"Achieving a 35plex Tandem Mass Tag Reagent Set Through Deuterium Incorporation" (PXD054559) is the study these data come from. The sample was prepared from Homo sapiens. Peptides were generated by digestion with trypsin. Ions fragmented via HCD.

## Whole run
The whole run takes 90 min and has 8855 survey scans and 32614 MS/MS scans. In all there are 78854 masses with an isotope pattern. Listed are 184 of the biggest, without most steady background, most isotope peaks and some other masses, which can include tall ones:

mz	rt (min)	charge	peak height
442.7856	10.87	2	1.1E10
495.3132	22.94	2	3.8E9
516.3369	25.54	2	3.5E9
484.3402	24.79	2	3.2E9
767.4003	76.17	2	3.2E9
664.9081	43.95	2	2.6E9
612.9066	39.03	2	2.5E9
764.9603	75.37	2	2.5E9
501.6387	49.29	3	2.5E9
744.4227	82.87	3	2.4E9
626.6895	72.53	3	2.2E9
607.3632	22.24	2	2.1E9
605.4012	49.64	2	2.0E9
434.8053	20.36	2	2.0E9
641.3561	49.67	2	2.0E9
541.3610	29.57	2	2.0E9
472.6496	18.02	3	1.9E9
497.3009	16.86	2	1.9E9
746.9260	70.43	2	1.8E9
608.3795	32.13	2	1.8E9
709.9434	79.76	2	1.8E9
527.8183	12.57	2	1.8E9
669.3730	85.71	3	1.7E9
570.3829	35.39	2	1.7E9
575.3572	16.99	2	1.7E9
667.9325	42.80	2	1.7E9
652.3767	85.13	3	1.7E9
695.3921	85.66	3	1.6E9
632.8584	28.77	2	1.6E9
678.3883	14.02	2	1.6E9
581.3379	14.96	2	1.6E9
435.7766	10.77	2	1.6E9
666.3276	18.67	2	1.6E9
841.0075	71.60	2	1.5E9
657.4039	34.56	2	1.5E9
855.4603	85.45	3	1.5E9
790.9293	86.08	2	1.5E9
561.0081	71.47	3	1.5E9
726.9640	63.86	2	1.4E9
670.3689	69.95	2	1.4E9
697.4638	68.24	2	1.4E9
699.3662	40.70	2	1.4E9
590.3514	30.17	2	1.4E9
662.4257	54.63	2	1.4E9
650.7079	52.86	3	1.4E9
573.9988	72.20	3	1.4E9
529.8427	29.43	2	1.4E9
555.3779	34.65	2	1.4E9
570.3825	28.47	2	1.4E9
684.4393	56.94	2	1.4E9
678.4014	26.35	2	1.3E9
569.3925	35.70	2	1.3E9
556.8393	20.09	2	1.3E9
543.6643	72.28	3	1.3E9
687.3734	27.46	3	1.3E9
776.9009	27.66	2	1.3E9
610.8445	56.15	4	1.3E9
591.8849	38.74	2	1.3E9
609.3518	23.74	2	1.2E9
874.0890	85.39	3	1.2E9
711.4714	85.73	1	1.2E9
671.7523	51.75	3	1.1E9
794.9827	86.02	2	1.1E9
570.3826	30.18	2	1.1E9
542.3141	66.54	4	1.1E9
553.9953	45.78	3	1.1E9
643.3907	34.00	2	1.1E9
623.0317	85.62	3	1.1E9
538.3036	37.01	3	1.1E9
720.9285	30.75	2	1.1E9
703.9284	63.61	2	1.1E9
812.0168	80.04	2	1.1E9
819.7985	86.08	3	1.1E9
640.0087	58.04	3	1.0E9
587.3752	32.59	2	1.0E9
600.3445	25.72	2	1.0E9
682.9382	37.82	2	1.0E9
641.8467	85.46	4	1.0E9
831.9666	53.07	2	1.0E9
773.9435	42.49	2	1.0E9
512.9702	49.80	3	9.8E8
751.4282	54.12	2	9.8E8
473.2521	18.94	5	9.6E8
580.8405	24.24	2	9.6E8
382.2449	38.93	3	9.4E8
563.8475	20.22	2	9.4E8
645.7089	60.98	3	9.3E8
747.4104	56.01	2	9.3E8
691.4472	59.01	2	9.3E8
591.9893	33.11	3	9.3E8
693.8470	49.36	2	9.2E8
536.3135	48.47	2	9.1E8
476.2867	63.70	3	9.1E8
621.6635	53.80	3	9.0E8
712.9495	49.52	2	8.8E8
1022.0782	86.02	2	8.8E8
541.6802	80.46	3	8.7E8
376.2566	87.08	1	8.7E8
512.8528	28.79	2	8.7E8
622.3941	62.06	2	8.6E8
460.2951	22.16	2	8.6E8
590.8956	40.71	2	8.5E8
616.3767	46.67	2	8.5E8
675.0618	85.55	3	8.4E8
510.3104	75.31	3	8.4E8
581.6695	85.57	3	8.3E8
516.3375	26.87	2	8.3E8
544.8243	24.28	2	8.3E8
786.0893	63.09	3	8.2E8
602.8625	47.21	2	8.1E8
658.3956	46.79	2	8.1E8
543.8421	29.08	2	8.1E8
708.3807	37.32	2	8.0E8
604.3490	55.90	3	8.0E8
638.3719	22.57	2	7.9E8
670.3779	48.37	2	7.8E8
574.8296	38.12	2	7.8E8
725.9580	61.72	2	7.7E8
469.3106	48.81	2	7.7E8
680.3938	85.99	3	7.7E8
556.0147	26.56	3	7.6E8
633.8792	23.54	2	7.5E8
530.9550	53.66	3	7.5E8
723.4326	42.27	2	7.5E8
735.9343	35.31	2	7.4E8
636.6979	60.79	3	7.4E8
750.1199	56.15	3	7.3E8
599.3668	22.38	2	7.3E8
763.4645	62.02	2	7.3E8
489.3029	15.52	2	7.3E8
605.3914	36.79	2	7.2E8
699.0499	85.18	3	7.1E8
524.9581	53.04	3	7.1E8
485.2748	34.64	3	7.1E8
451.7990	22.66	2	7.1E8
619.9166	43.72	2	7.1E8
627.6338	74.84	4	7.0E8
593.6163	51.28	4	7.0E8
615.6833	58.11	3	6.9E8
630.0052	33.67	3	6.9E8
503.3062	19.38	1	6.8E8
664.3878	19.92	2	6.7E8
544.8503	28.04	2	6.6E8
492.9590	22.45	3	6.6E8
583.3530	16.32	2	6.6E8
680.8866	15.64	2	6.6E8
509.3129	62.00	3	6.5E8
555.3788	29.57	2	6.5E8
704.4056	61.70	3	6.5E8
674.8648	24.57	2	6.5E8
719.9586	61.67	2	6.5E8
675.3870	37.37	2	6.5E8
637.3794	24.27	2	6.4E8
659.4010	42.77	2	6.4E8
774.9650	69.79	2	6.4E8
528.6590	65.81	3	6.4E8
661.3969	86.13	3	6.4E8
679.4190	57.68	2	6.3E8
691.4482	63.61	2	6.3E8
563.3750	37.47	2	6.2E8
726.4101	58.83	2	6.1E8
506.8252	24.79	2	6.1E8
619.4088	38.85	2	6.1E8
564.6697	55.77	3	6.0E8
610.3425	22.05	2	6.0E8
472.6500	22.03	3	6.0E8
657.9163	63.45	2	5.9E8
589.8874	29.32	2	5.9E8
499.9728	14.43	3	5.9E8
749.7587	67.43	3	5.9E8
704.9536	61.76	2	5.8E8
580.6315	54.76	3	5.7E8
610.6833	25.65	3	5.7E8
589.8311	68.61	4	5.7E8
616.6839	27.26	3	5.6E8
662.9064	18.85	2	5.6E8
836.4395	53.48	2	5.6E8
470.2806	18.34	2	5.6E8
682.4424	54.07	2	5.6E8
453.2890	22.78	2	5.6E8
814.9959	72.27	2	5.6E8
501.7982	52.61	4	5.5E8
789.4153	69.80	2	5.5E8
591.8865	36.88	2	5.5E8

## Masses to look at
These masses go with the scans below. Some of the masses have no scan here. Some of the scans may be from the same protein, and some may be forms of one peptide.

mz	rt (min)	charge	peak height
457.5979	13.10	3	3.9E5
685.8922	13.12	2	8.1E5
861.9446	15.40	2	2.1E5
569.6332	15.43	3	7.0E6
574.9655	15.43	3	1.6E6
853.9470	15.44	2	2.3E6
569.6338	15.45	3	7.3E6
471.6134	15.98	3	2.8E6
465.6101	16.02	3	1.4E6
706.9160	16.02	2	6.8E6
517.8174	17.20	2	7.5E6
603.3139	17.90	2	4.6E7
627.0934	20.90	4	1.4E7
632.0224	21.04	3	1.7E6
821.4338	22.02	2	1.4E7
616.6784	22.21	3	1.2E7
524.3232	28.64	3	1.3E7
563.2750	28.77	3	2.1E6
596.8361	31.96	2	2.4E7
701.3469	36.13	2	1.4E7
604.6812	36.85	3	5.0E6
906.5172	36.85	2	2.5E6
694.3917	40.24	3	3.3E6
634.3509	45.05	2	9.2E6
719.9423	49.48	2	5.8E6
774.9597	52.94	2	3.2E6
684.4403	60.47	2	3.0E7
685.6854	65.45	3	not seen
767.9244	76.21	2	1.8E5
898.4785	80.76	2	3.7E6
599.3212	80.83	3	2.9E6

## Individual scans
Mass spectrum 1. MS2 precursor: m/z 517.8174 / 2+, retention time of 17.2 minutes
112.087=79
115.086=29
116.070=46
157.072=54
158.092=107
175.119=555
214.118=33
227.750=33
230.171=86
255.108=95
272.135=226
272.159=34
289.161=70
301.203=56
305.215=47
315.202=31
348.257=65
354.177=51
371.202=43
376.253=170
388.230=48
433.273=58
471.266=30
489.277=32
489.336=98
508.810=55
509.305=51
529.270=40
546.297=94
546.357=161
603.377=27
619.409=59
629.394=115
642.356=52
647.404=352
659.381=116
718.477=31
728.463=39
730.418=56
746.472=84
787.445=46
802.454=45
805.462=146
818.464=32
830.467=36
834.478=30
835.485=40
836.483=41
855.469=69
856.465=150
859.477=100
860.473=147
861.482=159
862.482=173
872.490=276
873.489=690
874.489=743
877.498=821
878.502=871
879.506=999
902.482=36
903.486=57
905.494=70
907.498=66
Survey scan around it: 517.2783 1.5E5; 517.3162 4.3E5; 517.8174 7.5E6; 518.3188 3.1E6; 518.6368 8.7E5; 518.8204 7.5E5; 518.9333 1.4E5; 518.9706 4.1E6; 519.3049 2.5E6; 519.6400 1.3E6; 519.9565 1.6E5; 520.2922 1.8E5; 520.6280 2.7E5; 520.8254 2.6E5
Explained peaks: 112.087 (imm R-NH3); 158.092 (y1-NH3); 175.119 (y1); 272.135 (y2-NH3); 272.159 (int. LGT); 289.161 (y2); 305.215 (whole tag); 348.257 (a1); 371.202 (y3-NH3); 376.253 (b1); 388.230 (y3); 471.266 (y4-H2O); 489.277 (y4); 489.336 (b2); 508.810 (prec-H2O++); 509.305 (prec-NH3++); 529.270 (y5-NH3); 546.297 (y5); 546.357 (b3); 619.409 (a4); 629.394 (b4-H2O); 642.356 (y6-NH3); 647.404 (b4); 659.381 (y6); 718.477 (a5); 728.463 (b5-H2O); 746.472 (b5)
Ranking:
1. [TMTpro]-ALGTVNR (0.99)

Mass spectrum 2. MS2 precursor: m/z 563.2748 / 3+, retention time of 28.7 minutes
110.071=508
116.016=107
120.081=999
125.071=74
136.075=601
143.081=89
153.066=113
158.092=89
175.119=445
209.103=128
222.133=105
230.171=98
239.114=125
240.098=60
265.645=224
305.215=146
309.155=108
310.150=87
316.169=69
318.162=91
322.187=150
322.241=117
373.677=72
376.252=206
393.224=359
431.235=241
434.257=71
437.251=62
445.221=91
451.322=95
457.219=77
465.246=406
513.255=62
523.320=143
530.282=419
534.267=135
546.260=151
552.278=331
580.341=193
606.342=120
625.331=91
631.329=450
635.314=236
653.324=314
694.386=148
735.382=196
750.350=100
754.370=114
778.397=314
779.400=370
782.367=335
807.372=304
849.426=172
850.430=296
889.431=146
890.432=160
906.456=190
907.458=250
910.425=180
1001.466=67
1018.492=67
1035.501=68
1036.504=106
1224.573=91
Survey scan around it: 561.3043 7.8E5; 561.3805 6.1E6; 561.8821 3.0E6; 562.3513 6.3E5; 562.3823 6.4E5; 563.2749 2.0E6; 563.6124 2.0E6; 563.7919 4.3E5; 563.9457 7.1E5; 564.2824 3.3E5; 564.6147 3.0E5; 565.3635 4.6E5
Explained peaks: 110.071 (imm H); 120.081 (imm F); 158.092 (y1-NH3); 175.119 (y1); 209.103 (int. HA); 239.114 (int. TH); 265.645 (y4++); 305.215 (whole tag); 310.150 (int. THA); 316.169 (y5++); 322.187 (y2); 393.224 (y3); 437.251 (a1); 445.221 (y7-NH3++); 457.219 (int. FTHA); 465.246 (b1); 513.255 (y4-NH3); 530.282 (y4); 534.267 (b2-H2O); 552.278 (b2); 625.331 (a3); 631.329 (y5); 635.314 (b3-H2O); 653.324 (b3); 754.370 (a4); 778.397 (y6); 782.367 (b4); 889.431 (y7-NH3); 890.432 (y7-NH3 isotope); 906.456 (y7); 910.425 (b5); 1035.501 (y8)
Ranking:
1. [TMTpro]-C[Carbamidomethyl]STEQFTHAFR (0.99)

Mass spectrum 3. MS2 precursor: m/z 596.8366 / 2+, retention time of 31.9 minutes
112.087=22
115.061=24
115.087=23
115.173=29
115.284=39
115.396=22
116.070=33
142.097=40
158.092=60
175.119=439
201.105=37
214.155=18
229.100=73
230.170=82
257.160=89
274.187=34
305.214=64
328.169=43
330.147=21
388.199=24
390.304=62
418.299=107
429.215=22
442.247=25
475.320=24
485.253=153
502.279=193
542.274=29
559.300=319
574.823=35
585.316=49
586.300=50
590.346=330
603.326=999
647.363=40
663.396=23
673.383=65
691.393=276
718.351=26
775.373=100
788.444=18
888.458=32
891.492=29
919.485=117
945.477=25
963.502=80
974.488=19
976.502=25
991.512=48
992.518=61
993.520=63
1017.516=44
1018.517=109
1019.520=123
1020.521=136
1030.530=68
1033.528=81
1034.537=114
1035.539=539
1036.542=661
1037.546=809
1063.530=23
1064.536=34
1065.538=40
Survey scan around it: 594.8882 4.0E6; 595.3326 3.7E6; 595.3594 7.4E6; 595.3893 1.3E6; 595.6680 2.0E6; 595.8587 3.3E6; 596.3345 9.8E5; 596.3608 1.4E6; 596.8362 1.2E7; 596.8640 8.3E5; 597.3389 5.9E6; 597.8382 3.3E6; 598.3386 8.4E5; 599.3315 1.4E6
Explained peaks: 112.087 (imm R-NH3); 158.092 (y1-NH3); 175.119 (y1); 201.105 (int. PM-CO); 229.100 (int. PM); 257.160 (y2-NH3); 274.187 (y2); 305.214 (whole tag); 328.169 (int. PMV); 330.147 (int. TPM); 390.304 (a1); 418.299 (b1); 429.215 (int. TPMV); 475.320 (b2); 485.253 (y4-NH3); 502.279 (y4); 585.316 (y5-H2O); 586.300 (y5-NH3); 590.346 (b3); 603.326 (y5); 663.396 (a4); 673.383 (b4-H2O); 691.393 (b4); 718.351 (y6); 775.373 (y7); 788.444 (b5); 891.492 (a6); 919.485 (b6)
Ranking:
1. [TMTpro]-IGDTPMVR (0.99)

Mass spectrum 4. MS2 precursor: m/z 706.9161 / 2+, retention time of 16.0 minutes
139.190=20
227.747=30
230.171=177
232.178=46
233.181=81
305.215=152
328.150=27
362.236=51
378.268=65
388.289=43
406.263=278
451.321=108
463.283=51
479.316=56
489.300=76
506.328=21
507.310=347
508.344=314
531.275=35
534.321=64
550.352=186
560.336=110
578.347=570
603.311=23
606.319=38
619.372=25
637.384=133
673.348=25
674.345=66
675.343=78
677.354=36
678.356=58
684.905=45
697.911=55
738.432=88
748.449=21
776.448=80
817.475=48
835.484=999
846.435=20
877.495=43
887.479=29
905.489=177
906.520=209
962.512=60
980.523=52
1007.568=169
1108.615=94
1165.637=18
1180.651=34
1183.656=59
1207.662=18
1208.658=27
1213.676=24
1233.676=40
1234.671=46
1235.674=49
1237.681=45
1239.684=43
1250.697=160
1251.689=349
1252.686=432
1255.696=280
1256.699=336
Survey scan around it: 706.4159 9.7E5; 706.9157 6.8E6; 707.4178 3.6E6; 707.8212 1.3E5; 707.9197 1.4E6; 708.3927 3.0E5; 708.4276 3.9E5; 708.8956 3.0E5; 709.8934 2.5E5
Explained peaks: 305.215 (whole tag); 328.150 (int. PTE); 378.268 (a1); 406.263 (b1); 451.321 (y1); 479.316 (a2); 489.300 (b2-H2O); 507.310 (b2); 508.344 (y2); 550.352 (a3); 560.336 (b3-H2O); 578.347 (b3); 619.372 (y3-H2O); 637.384 (y3); 697.911 (prec-H2O++); 738.432 (y4); 748.449 (a5); 776.448 (b5); 817.475 (y5-H2O); 835.484 (y5); 877.495 (a6); 887.479 (b6-H2O); 905.489 (b6); 906.520 (y6); 962.512 (b7); 1007.568 (y7)
Ranking:
1. [TMTpro]-TTAPTEGK[TMTpro] (0.99)

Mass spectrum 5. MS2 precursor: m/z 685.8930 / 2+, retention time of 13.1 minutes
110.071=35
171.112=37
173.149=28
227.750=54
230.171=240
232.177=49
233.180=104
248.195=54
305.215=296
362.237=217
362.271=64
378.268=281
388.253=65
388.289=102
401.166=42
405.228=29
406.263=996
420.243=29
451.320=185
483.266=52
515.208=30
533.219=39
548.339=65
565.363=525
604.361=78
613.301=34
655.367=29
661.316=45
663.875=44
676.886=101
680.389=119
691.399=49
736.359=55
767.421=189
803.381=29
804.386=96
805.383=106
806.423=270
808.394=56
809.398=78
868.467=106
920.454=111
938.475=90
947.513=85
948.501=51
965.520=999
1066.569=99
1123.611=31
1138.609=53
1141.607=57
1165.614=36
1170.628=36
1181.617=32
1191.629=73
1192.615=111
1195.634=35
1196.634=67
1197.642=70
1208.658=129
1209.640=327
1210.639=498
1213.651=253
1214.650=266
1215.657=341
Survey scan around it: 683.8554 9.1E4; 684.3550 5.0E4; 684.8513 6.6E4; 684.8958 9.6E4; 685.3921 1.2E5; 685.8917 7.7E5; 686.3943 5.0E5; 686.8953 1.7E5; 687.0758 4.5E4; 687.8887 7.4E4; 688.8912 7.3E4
Explained peaks: 305.215 (whole tag); 378.268 (a1); 401.166 (int. PTSD); 406.263 (b1); 451.320 (y1); 483.266 (y6++); 515.208 (int. PTSDN); 548.339 (y2-NH3); 565.363 (y2); 604.361 (b3); 676.886 (prec-H2O++); 680.389 (y3); 691.399 (b4); 767.421 (y4); 806.423 (b5); 868.467 (y5); 920.454 (b6); 947.513 (y6-H2O); 948.501 (y6-NH3); 965.520 (y6)
Ranking:
1. [TMTpro]-TPTSDNK[TMTpro] (0.99)

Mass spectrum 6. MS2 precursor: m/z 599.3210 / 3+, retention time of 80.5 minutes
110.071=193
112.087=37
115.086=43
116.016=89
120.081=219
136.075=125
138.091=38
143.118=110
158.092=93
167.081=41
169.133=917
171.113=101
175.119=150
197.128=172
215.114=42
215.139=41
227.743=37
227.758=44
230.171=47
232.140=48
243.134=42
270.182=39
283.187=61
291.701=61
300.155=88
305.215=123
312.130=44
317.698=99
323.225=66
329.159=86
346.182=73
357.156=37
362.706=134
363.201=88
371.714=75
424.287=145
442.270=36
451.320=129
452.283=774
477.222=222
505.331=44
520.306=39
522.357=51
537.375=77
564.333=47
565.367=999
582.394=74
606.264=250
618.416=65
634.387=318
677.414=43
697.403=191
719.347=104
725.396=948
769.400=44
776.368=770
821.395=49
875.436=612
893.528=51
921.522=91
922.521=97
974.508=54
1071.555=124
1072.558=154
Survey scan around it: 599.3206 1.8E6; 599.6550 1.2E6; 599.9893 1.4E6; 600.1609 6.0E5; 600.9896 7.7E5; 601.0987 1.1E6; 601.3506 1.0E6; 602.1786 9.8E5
Explained peaks: 112.087 (imm R-NH3); 120.081 (imm F); 143.118 (int. GL-CO); 158.092 (y1-NH3); 169.133 (int. PV-CO); 171.113 (int. GL); 175.119 (y1); 197.128 (int. PV); 215.114 (y2-NH3); 215.139 (int. LE-CO); 232.140 (y2); 243.134 (int. LE); 270.182 (int. VGL); 300.155 (int. GLE); 305.215 (whole tag); 329.159 (y3-NH3); 346.182 (y3); 357.156 (int. C[Carbamidomethyl]PV); 424.287 (a1); 452.283 (b1); 477.222 (y4); 537.375 (a2); 565.367 (b2); 606.264 (y5); 697.403 (a3); 719.347 (y6); 725.396 (b3); 776.368 (y7); 875.436 (y8); 921.522 (b5); 922.521 (b5 isotope); 974.508 (y9); 1071.555 (y10); 1072.558 (y10 isotope)
Ranking:
1. [TMTpro]-FIC[Carbamidomethyl]PVVGLEMNGR (0.99)

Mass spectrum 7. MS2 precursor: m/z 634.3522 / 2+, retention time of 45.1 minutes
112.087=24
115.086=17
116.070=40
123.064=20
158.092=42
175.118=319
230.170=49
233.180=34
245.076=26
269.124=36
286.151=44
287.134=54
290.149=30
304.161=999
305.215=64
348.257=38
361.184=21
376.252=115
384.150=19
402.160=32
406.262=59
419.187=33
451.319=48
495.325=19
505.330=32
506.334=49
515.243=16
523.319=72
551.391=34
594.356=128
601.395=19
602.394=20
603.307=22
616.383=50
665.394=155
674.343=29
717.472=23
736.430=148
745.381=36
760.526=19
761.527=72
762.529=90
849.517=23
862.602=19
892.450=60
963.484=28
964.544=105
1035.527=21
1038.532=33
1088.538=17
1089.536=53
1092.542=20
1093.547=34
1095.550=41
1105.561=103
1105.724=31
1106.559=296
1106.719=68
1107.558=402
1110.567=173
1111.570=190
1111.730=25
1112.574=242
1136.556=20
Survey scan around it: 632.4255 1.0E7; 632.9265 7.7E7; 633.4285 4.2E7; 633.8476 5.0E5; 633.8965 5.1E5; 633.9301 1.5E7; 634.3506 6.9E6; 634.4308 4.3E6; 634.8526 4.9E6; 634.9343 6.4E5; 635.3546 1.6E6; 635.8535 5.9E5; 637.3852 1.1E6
Explained peaks: 112.087 (imm R-NH3); 158.092 (y1-NH3); 175.118 (y1); 245.076 (int. DE); 286.151 (y2-H2O); 287.134 (y2-NH3); 290.149 (int. FAA); 304.161 (y2); 305.215 (whole tag); 348.257 (a1); 361.184 (int. FAAA); 376.252 (b1); 402.160 (y3-NH3); 419.187 (y3); 495.325 (a2); 515.243 (y4-NH3); 523.319 (b2); 594.356 (b3); 603.307 (y5); 665.394 (b4); 674.343 (y6); 736.430 (b5); 745.381 (y7); 849.517 (b6); 892.450 (y8); 964.544 (b7)
Ranking:
1. [TMTpro]-AFAAALDER (0.99)

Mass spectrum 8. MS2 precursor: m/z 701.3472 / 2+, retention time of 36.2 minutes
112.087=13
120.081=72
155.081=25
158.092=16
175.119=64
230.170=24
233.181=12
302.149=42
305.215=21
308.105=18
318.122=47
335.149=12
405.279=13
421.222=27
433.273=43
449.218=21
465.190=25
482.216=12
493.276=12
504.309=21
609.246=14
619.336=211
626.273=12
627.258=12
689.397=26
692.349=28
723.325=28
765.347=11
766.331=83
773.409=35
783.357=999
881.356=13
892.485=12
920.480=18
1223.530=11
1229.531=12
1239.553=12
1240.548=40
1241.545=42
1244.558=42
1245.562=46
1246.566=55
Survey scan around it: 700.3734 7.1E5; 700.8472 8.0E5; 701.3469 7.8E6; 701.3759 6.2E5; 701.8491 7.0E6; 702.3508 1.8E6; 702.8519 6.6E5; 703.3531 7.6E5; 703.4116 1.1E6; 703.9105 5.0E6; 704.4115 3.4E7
Explained peaks: 112.087 (imm R-NH3); 120.081 (imm F); 155.081 (int. PG); 158.092 (y1-NH3); 175.119 (y1); 302.149 (int. PGF); 305.215 (whole tag); 308.105 (int. FC[Carbamidomethyl]); 318.122 (y2-NH3); 335.149 (y2); 405.279 (a1); 433.273 (b1); 449.218 (int. PGFF); 465.190 (y3-NH3); 482.216 (y3); 504.309 (b2); 609.246 (int. PGFFC[Carbamidomethyl]); 619.336 (b3); 692.349 (prec-H2O++); 766.331 (y6-NH3); 773.409 (b5); 783.357 (y6); 881.356 (y7-NH3); 892.485 (a6); 920.480 (b6)
Ranking:
1. [TMTpro]-QADPGFFC[Carbamidomethyl]R (0.99)

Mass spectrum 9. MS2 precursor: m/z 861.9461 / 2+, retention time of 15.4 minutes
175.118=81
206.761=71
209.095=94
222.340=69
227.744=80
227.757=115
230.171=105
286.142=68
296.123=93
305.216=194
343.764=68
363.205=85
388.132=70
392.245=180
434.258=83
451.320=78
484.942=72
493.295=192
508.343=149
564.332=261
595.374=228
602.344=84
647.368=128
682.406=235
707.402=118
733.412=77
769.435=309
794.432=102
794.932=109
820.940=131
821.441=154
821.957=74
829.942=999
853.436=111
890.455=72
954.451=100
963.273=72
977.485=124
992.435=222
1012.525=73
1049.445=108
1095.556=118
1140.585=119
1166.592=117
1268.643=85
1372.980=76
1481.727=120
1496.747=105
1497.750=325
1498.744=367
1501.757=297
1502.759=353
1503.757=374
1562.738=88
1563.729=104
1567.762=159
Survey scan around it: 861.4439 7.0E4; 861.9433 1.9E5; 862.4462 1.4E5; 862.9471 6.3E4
Explained peaks: 305.216 (whole tag); 392.245 (b1); 451.320 (y1); 493.295 (b2); 508.343 (y2); 564.332 (b3); 595.374 (y3); 647.368 (b4-CH4SO); 682.406 (y4); 769.435 (y5); 829.942 (prec-CH4SO++); 853.436 (prec-NH3++); 890.455 (b6-CH4SO); 954.451 (b6); 977.485 (b7-CH4SO); 1012.525 (y7); 1095.556 (y8-CH4SO); 1166.592 (y9-CH4SO)
Ranking:
1. [TMTpro]-STAM[Oxidation]NESSSGK[TMTpro] (0.99)

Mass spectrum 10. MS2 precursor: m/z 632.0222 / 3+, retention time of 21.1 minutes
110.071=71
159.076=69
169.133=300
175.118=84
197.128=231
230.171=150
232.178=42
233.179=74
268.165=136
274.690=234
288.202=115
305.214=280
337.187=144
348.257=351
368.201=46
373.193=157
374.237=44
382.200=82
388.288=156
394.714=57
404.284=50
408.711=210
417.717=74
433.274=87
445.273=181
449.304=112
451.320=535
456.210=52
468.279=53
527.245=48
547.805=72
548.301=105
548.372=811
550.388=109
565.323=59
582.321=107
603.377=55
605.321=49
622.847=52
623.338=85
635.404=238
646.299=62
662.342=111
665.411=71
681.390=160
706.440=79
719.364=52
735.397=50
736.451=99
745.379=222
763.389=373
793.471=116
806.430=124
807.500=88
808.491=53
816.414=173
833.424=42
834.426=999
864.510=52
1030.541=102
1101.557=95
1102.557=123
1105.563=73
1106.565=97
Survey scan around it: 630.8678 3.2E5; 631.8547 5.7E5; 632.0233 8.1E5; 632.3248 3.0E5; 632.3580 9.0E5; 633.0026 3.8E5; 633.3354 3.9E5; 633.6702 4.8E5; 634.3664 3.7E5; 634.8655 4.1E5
Explained peaks: 159.076 (int. GT); 169.133 (int. PV-CO); 197.128 (int. PV); 268.165 (int. APV); 274.690 (y2++); 305.214 (whole tag); 433.274 (b1); 451.320 (y1); 548.301 (b2); 548.372 (y2); 605.321 (b3); 635.404 (y3); 662.342 (b4); 706.440 (y4); 735.397 (a5); 745.379 (b5-H2O); 763.389 (b5); 793.471 (y5); 806.430 (a6); 816.414 (b6-H2O); 834.426 (b6); 864.510 (y6); 1030.541 (b8)
Ranking:
1. [TMTpro]-QDGGTAPVASASPK[TMTpro] (0.99)

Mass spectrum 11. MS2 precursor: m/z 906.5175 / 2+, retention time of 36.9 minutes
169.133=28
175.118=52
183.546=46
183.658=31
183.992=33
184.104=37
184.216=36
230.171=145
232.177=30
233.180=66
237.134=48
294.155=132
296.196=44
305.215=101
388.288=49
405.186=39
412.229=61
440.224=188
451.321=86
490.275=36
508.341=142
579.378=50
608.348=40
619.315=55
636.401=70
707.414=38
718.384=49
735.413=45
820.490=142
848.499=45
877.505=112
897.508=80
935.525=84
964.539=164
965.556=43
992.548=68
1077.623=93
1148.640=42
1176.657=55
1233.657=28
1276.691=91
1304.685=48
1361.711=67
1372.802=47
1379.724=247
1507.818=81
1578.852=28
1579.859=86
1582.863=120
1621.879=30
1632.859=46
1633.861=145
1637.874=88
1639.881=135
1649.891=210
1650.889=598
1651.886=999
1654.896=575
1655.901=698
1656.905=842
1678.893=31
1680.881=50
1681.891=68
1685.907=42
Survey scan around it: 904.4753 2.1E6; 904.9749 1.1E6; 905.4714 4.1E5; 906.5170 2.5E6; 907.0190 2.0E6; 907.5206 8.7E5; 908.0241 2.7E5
Explained peaks: 296.196 (int. PVV); 305.215 (whole tag); 412.229 (a4); 440.224 (b4); 451.321 (y1); 508.341 (y2); 579.378 (y3); 619.315 (b6-NH3); 636.401 (y4); 707.414 (a7); 718.384 (b7-NH3); 735.413 (b7); 820.490 (y6); 848.499 (b8); 877.505 (y7); 897.508 (prec-H2O++); 935.525 (b9); 964.539 (y8); 992.548 (b10); 1077.623 (y9); 1233.657 (b13); 1276.691 (a14); 1304.685 (b14); 1361.711 (b15); 1372.802 (y12)
Ranking:
1. [Acetyl]-SGPRPVVLSGPSGAGK[TMTpro] (0.99)

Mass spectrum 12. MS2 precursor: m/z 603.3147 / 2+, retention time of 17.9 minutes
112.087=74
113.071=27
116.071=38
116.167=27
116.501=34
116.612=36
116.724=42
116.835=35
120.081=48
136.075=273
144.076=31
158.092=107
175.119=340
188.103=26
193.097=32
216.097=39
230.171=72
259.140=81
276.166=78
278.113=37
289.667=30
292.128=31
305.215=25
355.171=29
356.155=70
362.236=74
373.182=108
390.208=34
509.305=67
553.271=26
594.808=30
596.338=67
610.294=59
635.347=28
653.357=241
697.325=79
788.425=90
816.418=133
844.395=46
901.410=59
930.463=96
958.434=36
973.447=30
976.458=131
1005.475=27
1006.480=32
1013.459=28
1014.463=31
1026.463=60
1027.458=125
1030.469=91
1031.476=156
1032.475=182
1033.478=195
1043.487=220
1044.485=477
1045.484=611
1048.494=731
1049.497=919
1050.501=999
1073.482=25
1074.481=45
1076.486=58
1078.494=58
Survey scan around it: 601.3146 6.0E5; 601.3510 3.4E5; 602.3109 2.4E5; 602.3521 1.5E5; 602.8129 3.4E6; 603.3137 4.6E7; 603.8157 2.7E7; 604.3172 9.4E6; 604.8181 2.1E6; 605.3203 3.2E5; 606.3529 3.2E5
Explained peaks: 112.087 (imm R-NH3); 120.081 (imm F); 136.075 (imm Y); 158.092 (y1-NH3); 175.119 (y1); 259.140 (y2-NH3); 276.166 (y2); 292.128 (int. FSG); 305.215 (whole tag); 362.236 (b1); 373.182 (y3-NH3); 390.208 (y3); 509.305 (b2); 553.271 (y4); 594.808 (prec-NH3++); 596.338 (b3); 610.294 (y5); 635.347 (b4-H2O); 653.357 (b4); 697.325 (y6); 788.425 (a5); 816.418 (b5); 844.395 (y7); 930.463 (b6)
Ranking:
1. [TMTpro]-GFSGYNTR (0.99)

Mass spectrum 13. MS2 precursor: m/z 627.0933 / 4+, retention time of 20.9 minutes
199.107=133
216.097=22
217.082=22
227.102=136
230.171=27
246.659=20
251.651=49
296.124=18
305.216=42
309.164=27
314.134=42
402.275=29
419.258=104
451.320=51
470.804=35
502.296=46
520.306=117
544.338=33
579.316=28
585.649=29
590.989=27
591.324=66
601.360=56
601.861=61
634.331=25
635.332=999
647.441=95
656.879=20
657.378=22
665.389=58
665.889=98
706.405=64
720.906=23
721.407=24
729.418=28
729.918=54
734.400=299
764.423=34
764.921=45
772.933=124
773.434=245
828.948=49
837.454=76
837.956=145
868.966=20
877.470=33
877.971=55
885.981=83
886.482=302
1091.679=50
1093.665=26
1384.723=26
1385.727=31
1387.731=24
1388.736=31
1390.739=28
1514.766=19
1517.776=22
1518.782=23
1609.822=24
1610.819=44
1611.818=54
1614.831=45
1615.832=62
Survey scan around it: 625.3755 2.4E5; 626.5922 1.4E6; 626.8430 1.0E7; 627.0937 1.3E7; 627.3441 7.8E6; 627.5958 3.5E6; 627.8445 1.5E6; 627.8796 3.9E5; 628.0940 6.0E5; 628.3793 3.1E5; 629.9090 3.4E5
Explained peaks: 199.107 (int. PE-CO); 216.097 (int. SQ); 217.082 (int. TD); 227.102 (int. PE); 296.124 (int. PES-H2O); 305.216 (whole tag); 314.134 (int. PES); 402.275 (y4++); 419.258 (b1); 451.320 (y1); 470.804 (y5++); 502.296 (b2-H2O); 520.306 (b2); 544.338 (y6++); 590.989 (y12+++); 591.324 (y12+++ isotope); 601.360 (y7++); 601.861 (y7++ isotope); 635.332 (b3); 647.441 (y3); 656.879 (y8-NH3++); 657.378 (y8-NH3++ isotope); 665.389 (y8++); 665.889 (y8++ isotope); 706.405 (a4); 720.906 (y9-NH3++); 721.407 (y9-NH3++ isotope); 729.418 (y9++); 729.918 (y9++ isotope); 734.400 (b4); 764.423 (y10-NH3++); 764.921 (y10-NH3++ isotope); 772.933 (y10++); 773.434 (y10++ isotope); 828.948 (y11-NH3++); 837.454 (y11++); 837.956 (y11++ isotope); 877.470 (y12-NH3++); 877.971 (y12-NH3++ isotope); 885.981 (y12++); 886.482 (y12++ isotope)
Ranking:
1. [TMTpro]-NTDVPESQQNFHRPVK[TMTpro] selected as M+1 (0.99)

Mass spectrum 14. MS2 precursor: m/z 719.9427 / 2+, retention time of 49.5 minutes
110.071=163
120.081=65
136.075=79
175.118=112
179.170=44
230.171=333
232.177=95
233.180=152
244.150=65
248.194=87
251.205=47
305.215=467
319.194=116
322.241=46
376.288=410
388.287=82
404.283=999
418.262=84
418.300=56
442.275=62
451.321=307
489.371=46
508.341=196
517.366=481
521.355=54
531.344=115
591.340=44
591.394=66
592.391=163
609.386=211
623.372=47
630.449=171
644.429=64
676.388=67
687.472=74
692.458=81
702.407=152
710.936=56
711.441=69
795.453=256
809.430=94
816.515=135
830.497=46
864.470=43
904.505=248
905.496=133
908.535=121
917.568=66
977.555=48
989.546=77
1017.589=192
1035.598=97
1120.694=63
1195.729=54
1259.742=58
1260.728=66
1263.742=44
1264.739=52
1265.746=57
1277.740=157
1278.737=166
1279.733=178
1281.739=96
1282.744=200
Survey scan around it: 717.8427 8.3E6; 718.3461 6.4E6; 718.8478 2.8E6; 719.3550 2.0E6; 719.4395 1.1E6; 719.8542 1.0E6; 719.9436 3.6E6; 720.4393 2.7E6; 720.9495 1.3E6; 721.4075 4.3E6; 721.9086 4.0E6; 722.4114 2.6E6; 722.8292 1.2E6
Explained peaks: 305.215 (whole tag); 376.288 (a1); 404.283 (b1); 451.321 (y1); 489.371 (a2); 517.366 (b2); 623.372 (y3); 687.472 (b4); 710.936 (prec-H2O++); 711.441 (prec-H2O++ isotope); 816.515 (b5); 904.505 (y6-H2O); 905.496 (y6-NH3); 1017.589 (y7-H2O); 1035.598 (y7)
Ranking:
1. [TMTpro]-VIGLEGDK[TMTpro] (0.35)
2. [TMTpro]-VILGEGDK[TMTpro] (0.10)
3. anything else (0.55)
Two adjacent residues could be the other way round.

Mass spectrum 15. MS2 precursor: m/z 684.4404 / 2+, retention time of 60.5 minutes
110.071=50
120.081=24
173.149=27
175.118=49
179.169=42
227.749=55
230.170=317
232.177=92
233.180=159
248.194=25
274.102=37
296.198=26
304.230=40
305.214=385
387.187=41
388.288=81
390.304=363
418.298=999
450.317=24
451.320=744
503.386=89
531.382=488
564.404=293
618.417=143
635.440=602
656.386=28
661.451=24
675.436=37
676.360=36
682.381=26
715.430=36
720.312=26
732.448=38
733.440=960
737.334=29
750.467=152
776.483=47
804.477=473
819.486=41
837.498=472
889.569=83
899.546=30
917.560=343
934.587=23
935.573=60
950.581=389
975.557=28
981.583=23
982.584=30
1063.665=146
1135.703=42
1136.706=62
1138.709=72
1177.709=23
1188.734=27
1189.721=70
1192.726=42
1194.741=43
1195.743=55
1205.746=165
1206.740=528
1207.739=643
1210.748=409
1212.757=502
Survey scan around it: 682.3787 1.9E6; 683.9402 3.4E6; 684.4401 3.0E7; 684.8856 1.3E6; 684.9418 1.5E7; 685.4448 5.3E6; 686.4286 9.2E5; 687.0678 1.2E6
Explained peaks: 274.102 (int. SDA); 305.214 (whole tag); 387.187 (int. ISDA); 390.304 (a1); 418.298 (b1); 451.320 (y1); 503.386 (a2); 531.382 (b2); 564.404 (y2); 618.417 (b3); 635.440 (y3); 675.436 (prec-H2O++); 715.430 (b4-H2O); 733.440 (b4); 750.467 (y4); 776.483 (a5); 804.477 (b5); 819.486 (y5-H2O); 837.498 (y5); 889.569 (a6); 899.546 (b6-H2O); 917.560 (b6); 950.581 (y6)
Ranking:
1. [TMTpro]-LISDALK[TMTpro] (0.98)

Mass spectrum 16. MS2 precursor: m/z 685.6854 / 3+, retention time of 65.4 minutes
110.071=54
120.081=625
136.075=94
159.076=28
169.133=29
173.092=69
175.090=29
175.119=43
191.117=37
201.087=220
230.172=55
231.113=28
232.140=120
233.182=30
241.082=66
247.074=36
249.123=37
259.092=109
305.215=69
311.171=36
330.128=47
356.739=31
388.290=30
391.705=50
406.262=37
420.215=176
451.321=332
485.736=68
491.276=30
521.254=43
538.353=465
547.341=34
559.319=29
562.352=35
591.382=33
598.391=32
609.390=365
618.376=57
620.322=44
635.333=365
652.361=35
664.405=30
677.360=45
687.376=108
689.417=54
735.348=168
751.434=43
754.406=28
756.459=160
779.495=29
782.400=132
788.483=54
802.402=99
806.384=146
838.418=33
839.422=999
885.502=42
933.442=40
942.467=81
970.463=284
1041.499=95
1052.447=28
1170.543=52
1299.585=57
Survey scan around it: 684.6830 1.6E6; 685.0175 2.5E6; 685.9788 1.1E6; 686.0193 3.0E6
Explained peaks: 120.081 (imm F); 159.076 (int. AS); 173.092 (int. AE-CO); 201.087 (int. AE); 241.082 (int. EE-H2O); 259.092 (int. EE); 305.215 (whole tag); 330.128 (int. AEE); 406.262 (b1); 451.321 (y1); 538.353 (y2); 591.382 (y3-H2O); 609.390 (y3); 635.333 (b3); 754.406 (a4); 756.459 (y4); 782.400 (b4); 839.422 (b5); 885.502 (y5); 942.467 (a6); 970.463 (b6); 1041.499 (b7); 1170.543 (b8); 1299.585 (b9)
Ranking:
1. [TMTpro]-TNDFGMAEEFASK[TMTpro] (0.99)

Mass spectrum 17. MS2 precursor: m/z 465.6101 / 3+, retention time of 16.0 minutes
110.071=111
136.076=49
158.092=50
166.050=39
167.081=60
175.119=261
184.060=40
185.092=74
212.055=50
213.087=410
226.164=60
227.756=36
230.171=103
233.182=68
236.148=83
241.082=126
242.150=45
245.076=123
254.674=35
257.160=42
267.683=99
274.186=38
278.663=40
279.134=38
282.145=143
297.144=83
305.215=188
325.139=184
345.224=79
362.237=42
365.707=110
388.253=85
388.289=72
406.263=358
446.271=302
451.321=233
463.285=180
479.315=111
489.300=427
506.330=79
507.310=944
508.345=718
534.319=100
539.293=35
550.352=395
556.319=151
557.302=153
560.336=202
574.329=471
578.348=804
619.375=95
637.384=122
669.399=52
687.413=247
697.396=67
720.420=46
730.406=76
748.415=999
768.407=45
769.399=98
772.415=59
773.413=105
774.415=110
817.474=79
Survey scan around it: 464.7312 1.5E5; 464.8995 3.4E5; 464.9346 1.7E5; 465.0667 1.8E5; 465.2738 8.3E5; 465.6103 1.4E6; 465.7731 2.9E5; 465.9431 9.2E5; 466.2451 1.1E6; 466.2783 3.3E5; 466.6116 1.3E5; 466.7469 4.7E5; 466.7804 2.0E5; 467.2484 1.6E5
Against scan 4, the neutral mass is about 18.01 Da lighter. The peaks in common include that scan's b1, b2, b3, y1, y2 and y3. Moved by the same mass: that scan's y4 to 720.420, y5 to 817.474.
Explained peaks: 185.092 (int. T[Dehydrated]E-CO); 213.087 (int. T[Dehydrated]E); 226.164 (y1++); 254.674 (y2++); 305.215 (whole tag); 406.263 (b1); 451.321 (y1); 479.315 (a2); 489.300 (b2-H2O); 507.310 (b2); 508.345 (y2); 550.352 (a3); 560.336 (b3-H2O); 578.348 (b3); 619.375 (y3-H2O); 637.384 (y3); 720.420 (y4); 817.474 (y5)
Ranking:
1. [TMTpro]-TTAPT[Dehydrated]EGK[TMTpro] (0.90)

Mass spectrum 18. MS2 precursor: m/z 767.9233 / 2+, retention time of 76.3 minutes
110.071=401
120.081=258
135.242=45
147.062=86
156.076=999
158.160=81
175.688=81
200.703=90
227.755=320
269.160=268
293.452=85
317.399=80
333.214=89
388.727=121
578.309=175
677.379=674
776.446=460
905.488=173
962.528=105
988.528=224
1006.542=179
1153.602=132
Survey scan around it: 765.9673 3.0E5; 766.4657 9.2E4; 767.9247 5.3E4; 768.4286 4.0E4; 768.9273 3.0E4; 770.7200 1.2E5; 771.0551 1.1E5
Explained peaks: 110.071 (imm H); 120.081 (imm F); 156.076 (y1); 269.160 (y2); 578.309 (b3); 677.379 (b4); 776.446 (b5); 905.488 (b6); 988.528 (b7-H2O); 1006.542 (b7); 1153.602 (b8)
Ranking:
1. [TMTpro]-TGDVVETFILH (0.99)

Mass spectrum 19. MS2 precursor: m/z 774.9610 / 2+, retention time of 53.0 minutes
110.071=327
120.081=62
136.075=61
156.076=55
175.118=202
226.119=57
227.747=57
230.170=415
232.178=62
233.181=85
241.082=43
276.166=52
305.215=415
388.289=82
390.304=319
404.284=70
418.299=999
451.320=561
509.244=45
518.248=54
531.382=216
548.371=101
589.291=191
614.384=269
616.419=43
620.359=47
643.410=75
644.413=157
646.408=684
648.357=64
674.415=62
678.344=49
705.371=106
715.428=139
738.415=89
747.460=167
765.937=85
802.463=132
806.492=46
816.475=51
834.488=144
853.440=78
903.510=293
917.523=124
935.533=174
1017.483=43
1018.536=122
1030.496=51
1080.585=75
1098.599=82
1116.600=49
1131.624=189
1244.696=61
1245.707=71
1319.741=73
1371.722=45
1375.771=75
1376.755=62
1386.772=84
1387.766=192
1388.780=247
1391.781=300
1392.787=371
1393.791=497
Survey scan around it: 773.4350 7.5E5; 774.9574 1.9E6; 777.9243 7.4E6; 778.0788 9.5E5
Explained peaks: 136.075 (imm Y); 305.215 (whole tag); 390.304 (a1); 418.299 (b1); 451.320 (y1); 531.382 (b2); 614.384 (y2); 646.408 (b3); 715.428 (y3); 747.460 (b4); 802.463 (y4); 806.492 (a5); 816.475 (b5-H2O); 834.488 (b5); 903.510 (y5); 917.523 (b6-H2O); 935.533 (b6); 1018.536 (y6); 1080.585 (b7-H2O); 1098.599 (b7); 1131.624 (y7)
Ranking:
1. [TMTpro]-LLDTSTYK[TMTpro] (0.99)

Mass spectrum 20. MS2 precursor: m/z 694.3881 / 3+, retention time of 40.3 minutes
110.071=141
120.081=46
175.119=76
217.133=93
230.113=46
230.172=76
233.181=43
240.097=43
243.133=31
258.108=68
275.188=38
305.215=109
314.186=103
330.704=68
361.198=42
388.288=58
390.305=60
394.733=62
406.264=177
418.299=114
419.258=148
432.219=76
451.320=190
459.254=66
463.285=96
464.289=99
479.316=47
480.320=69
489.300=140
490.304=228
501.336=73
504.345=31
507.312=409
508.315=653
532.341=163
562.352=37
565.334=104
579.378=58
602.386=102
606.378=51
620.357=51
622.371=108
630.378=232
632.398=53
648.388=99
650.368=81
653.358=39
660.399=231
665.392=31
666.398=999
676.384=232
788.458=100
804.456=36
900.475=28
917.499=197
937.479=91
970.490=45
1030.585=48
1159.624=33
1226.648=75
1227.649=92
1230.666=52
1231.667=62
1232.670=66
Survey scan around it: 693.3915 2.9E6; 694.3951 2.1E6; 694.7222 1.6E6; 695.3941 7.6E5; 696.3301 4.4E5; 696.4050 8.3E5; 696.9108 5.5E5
Explained peaks: 305.215 (whole tag); 419.258 (b1); 451.320 (y1); 504.345 (a2); 532.341 (b2); 562.352 (y2-NH3); 579.378 (y2); 660.399 (b3); 788.458 (b4); 804.456 (y4-NH3); 900.475 (b5-NH3); 917.499 (b5); 1030.585 (b6); 1159.624 (b7)
Ranking:
1. [TMTpro]-NLQQELETQNQK[TMTpro] (0.99)

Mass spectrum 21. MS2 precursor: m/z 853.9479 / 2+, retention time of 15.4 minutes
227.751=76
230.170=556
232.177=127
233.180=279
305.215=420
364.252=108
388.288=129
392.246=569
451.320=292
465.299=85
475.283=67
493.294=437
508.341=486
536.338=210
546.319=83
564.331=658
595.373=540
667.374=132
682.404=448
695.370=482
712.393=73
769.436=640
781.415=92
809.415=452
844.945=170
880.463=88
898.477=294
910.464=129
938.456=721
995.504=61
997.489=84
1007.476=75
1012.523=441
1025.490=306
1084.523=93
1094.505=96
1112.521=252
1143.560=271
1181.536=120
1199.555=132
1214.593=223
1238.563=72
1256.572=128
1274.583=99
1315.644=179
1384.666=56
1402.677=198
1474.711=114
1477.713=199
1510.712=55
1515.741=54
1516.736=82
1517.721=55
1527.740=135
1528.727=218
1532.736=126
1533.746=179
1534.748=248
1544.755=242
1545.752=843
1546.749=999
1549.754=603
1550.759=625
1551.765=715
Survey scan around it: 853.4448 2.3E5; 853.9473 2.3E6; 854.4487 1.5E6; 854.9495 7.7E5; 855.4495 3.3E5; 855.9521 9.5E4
Against scan 9, this peptide measures about 16.00 Da lighter. Recurring here: that scan's b2, b3, y1, y2, y3, y4, y5 and y7. Shifted by that mass: that scan's b6 to 938.456.
Explained peaks: 305.215 (whole tag); 364.252 (a1); 392.246 (b1); 451.320 (y1); 465.299 (a2); 475.283 (b2-H2O); 493.294 (b2); 508.341 (y2); 536.338 (a3); 546.319 (b3-H2O); 564.331 (b3); 595.373 (y3); 667.374 (a4); 682.404 (y4); 695.370 (b4); 769.436 (y5); 781.415 (a5); 809.415 (b5); 844.945 (prec-H2O++); 880.463 (y6-H2O); 898.477 (y6); 910.464 (a6); 938.456 (b6); 995.504 (y7-NH3); 997.489 (a7); 1007.476 (b7-H2O); 1012.523 (y7); 1025.490 (b7); 1084.523 (a8); 1094.505 (b8-H2O); 1112.521 (b8); 1143.560 (y8); 1181.536 (b9-H2O); 1199.555 (b9); 1214.593 (y9); 1238.563 (b10-H2O); 1256.572 (b10); 1315.644 (y10)
Ranking:
1. [TMTpro]-STAMNESSSGK[TMTpro] (0.99)

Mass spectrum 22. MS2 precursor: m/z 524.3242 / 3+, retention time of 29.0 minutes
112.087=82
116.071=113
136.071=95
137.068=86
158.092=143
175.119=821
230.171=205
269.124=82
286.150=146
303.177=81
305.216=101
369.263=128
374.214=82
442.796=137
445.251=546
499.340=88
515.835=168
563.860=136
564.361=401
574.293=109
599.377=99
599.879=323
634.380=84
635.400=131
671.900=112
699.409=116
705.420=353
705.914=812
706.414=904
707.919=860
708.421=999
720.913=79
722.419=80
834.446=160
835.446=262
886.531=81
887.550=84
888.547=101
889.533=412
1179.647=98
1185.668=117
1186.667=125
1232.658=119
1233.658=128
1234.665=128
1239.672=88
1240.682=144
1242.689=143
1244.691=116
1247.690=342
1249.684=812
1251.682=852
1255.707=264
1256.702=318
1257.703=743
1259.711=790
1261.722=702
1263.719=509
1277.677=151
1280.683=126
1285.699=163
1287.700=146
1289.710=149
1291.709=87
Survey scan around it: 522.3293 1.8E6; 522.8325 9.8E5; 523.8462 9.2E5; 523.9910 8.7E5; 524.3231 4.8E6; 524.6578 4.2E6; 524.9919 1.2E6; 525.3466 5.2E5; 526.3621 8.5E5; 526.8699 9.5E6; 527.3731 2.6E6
Explained peaks: 112.087 (imm R-NH3); 158.092 (y1-NH3); 175.119 (y1); 286.150 (y2-NH3); 303.177 (y2); 305.216 (whole tag); 369.263 (b1++); 374.214 (y3); 442.796 (b2++); 445.251 (y4); 499.340 (b3++); 563.860 (b4++); 574.293 (y5); 599.377 (b5++); 834.446 (y7)
Ranking:
1. [TMTpro]-K[TMTpro]FIEAAQR (0.99)

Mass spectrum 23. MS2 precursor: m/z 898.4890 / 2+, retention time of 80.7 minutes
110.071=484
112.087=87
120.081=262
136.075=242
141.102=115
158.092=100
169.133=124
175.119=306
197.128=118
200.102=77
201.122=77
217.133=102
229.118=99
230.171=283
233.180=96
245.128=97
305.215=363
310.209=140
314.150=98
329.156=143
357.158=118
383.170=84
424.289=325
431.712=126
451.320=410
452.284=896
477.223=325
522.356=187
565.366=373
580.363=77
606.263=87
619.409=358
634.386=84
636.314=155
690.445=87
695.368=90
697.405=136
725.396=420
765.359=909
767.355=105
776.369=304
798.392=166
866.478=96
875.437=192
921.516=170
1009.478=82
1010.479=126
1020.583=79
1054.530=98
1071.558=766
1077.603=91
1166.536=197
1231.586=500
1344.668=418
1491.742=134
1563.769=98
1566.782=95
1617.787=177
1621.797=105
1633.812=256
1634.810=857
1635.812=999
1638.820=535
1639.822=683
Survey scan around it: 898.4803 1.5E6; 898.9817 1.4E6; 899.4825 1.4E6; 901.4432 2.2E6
The same neutral mass as scan 6, in a different charge state and at about the same time. Recurring here: that scan's b3, b5, y1, y4, y5, y7, y8 and y10.
Explained peaks: 112.087 (imm R-NH3); 120.081 (imm F); 158.092 (y1-NH3); 175.119 (y1); 305.215 (whole tag); 329.156 (y3-NH3); 357.158 (int. C[Carbamidomethyl]PV); 424.289 (a1); 452.284 (b1); 477.223 (y4); 565.366 (b2); 606.263 (y5); 697.405 (a3); 725.396 (b3); 776.369 (y7); 875.437 (y8); 921.516 (b5); 1020.583 (b6); 1054.530 (y10-NH3); 1071.558 (y10); 1077.603 (b7); 1231.586 (y11); 1344.668 (y12)
Ranking:
1. [TMTpro]-FIC[Carbamidomethyl]PVVGLEMNGR (0.90)

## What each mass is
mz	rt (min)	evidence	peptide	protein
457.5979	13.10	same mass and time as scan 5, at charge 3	[TMTpro]-TPTSDNK[TMTpro]	TRIO
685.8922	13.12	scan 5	[TMTpro]-TPTSDNK[TMTpro]	TRIO
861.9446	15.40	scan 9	[TMTpro]-STAM[Oxidation]NESSSGK[TMTpro]	RTF2
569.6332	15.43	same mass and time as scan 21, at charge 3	[TMTpro]-STAMNESSSGK[TMTpro]	RTF2
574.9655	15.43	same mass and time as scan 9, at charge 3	[TMTpro]-STAM[Oxidation]NESSSGK[TMTpro]	RTF2
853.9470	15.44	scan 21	[TMTpro]-STAMNESSSGK[TMTpro]	RTF2
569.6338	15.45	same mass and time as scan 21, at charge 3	[TMTpro]-STAMNESSSGK[TMTpro]	RTF2
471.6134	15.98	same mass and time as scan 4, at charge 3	[TMTpro]-TTAPTEGK[TMTpro]	RBM15
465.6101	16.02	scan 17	[TMTpro]-TTAPT[Dehydrated]EGK[TMTpro]	RBM15
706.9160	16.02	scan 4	[TMTpro]-TTAPTEGK[TMTpro]	RBM15
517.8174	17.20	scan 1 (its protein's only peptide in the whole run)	[TMTpro]-ALGTVNR	PTTG1 (or a close relative) (rests on one peptide)
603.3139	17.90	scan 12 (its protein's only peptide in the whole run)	[TMTpro]-GFSGYNTR	IAH1 (rests on one peptide)
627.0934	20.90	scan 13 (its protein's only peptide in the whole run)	[TMTpro]-NTDVPESQQNFHRPVK[TMTpro] selected as M+1	PHF3 (rests on one peptide)
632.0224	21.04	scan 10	[TMTpro]-QDGGTAPVASASPK[TMTpro]	RBM15
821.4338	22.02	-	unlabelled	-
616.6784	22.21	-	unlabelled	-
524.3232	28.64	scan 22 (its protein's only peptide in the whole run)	[TMTpro]-K[TMTpro]FIEAAQR	COPS4 (rests on one peptide)
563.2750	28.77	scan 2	[TMTpro]-C[Carbamidomethyl]STEQFTHAFR	ZNF598
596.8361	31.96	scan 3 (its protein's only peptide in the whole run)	[TMTpro]-IGDTPMVR	CBS (rests on one peptide)
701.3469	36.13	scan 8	[TMTpro]-QADPGFFC[Carbamidomethyl]R	PMVK
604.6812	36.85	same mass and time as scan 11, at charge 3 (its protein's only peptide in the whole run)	[Acetyl]-SGPRPVVLSGPSGAGK[TMTpro]	GUK1 (rests on one peptide)
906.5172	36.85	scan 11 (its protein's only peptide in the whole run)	[Acetyl]-SGPRPVVLSGPSGAGK[TMTpro]	GUK1 (rests on one peptide)
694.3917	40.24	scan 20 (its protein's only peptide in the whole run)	[TMTpro]-NLQQELETQNQK[TMTpro]	KIF23 (rests on one peptide)
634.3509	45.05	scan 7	[TMTpro]-AFAAALDER	TRIO
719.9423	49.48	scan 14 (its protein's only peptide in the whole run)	[TMTpro]-VIGLEGDK[TMTpro] (only a guess)	IMMP1L, if the peptide is right (rests on one peptide)
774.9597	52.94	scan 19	[TMTpro]-LLDTSTYK[TMTpro]	PMVK
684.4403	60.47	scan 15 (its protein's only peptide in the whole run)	[TMTpro]-LISDALK[TMTpro]	MRM3 (rests on one peptide)
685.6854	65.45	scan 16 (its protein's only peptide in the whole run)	[TMTpro]-TNDFGMAEEFASK[TMTpro]	TANC1 (rests on one peptide)
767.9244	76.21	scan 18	[TMTpro]-TGDVVETFILH	TRIO
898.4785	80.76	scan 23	[TMTpro]-FIC[Carbamidomethyl]PVVGLEMNGR	RTF2
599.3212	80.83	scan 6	[TMTpro]-FIC[Carbamidomethyl]PVVGLEMNGR	RTF2

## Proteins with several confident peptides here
- Scans 4, 10 and 17: 2 peptides of RNA-binding protein 15 (RBM15, Q96T37). These scans cover residues 733-740 and 770-783 of its 977 residues.
- Scans 5, 7 and 18: 3 peptides of Triple functional domain protein (TRIO, O75962). These scans cover residues 432-440, 1562-1568 and 2242-2252 of its 3097 residues.
- Scans 6, 9, 21 and 23: 2 peptides of Replication termination factor 2 (RTF2, Q9BY42). These scans cover residues 119-131 and 246-256 of its 306 residues.
- Scans 8 and 19: 2 peptides of Phosphomevalonate kinase (PMVK, Q15126). These scans cover residues 62-69 and 85-93 of its 192 residues.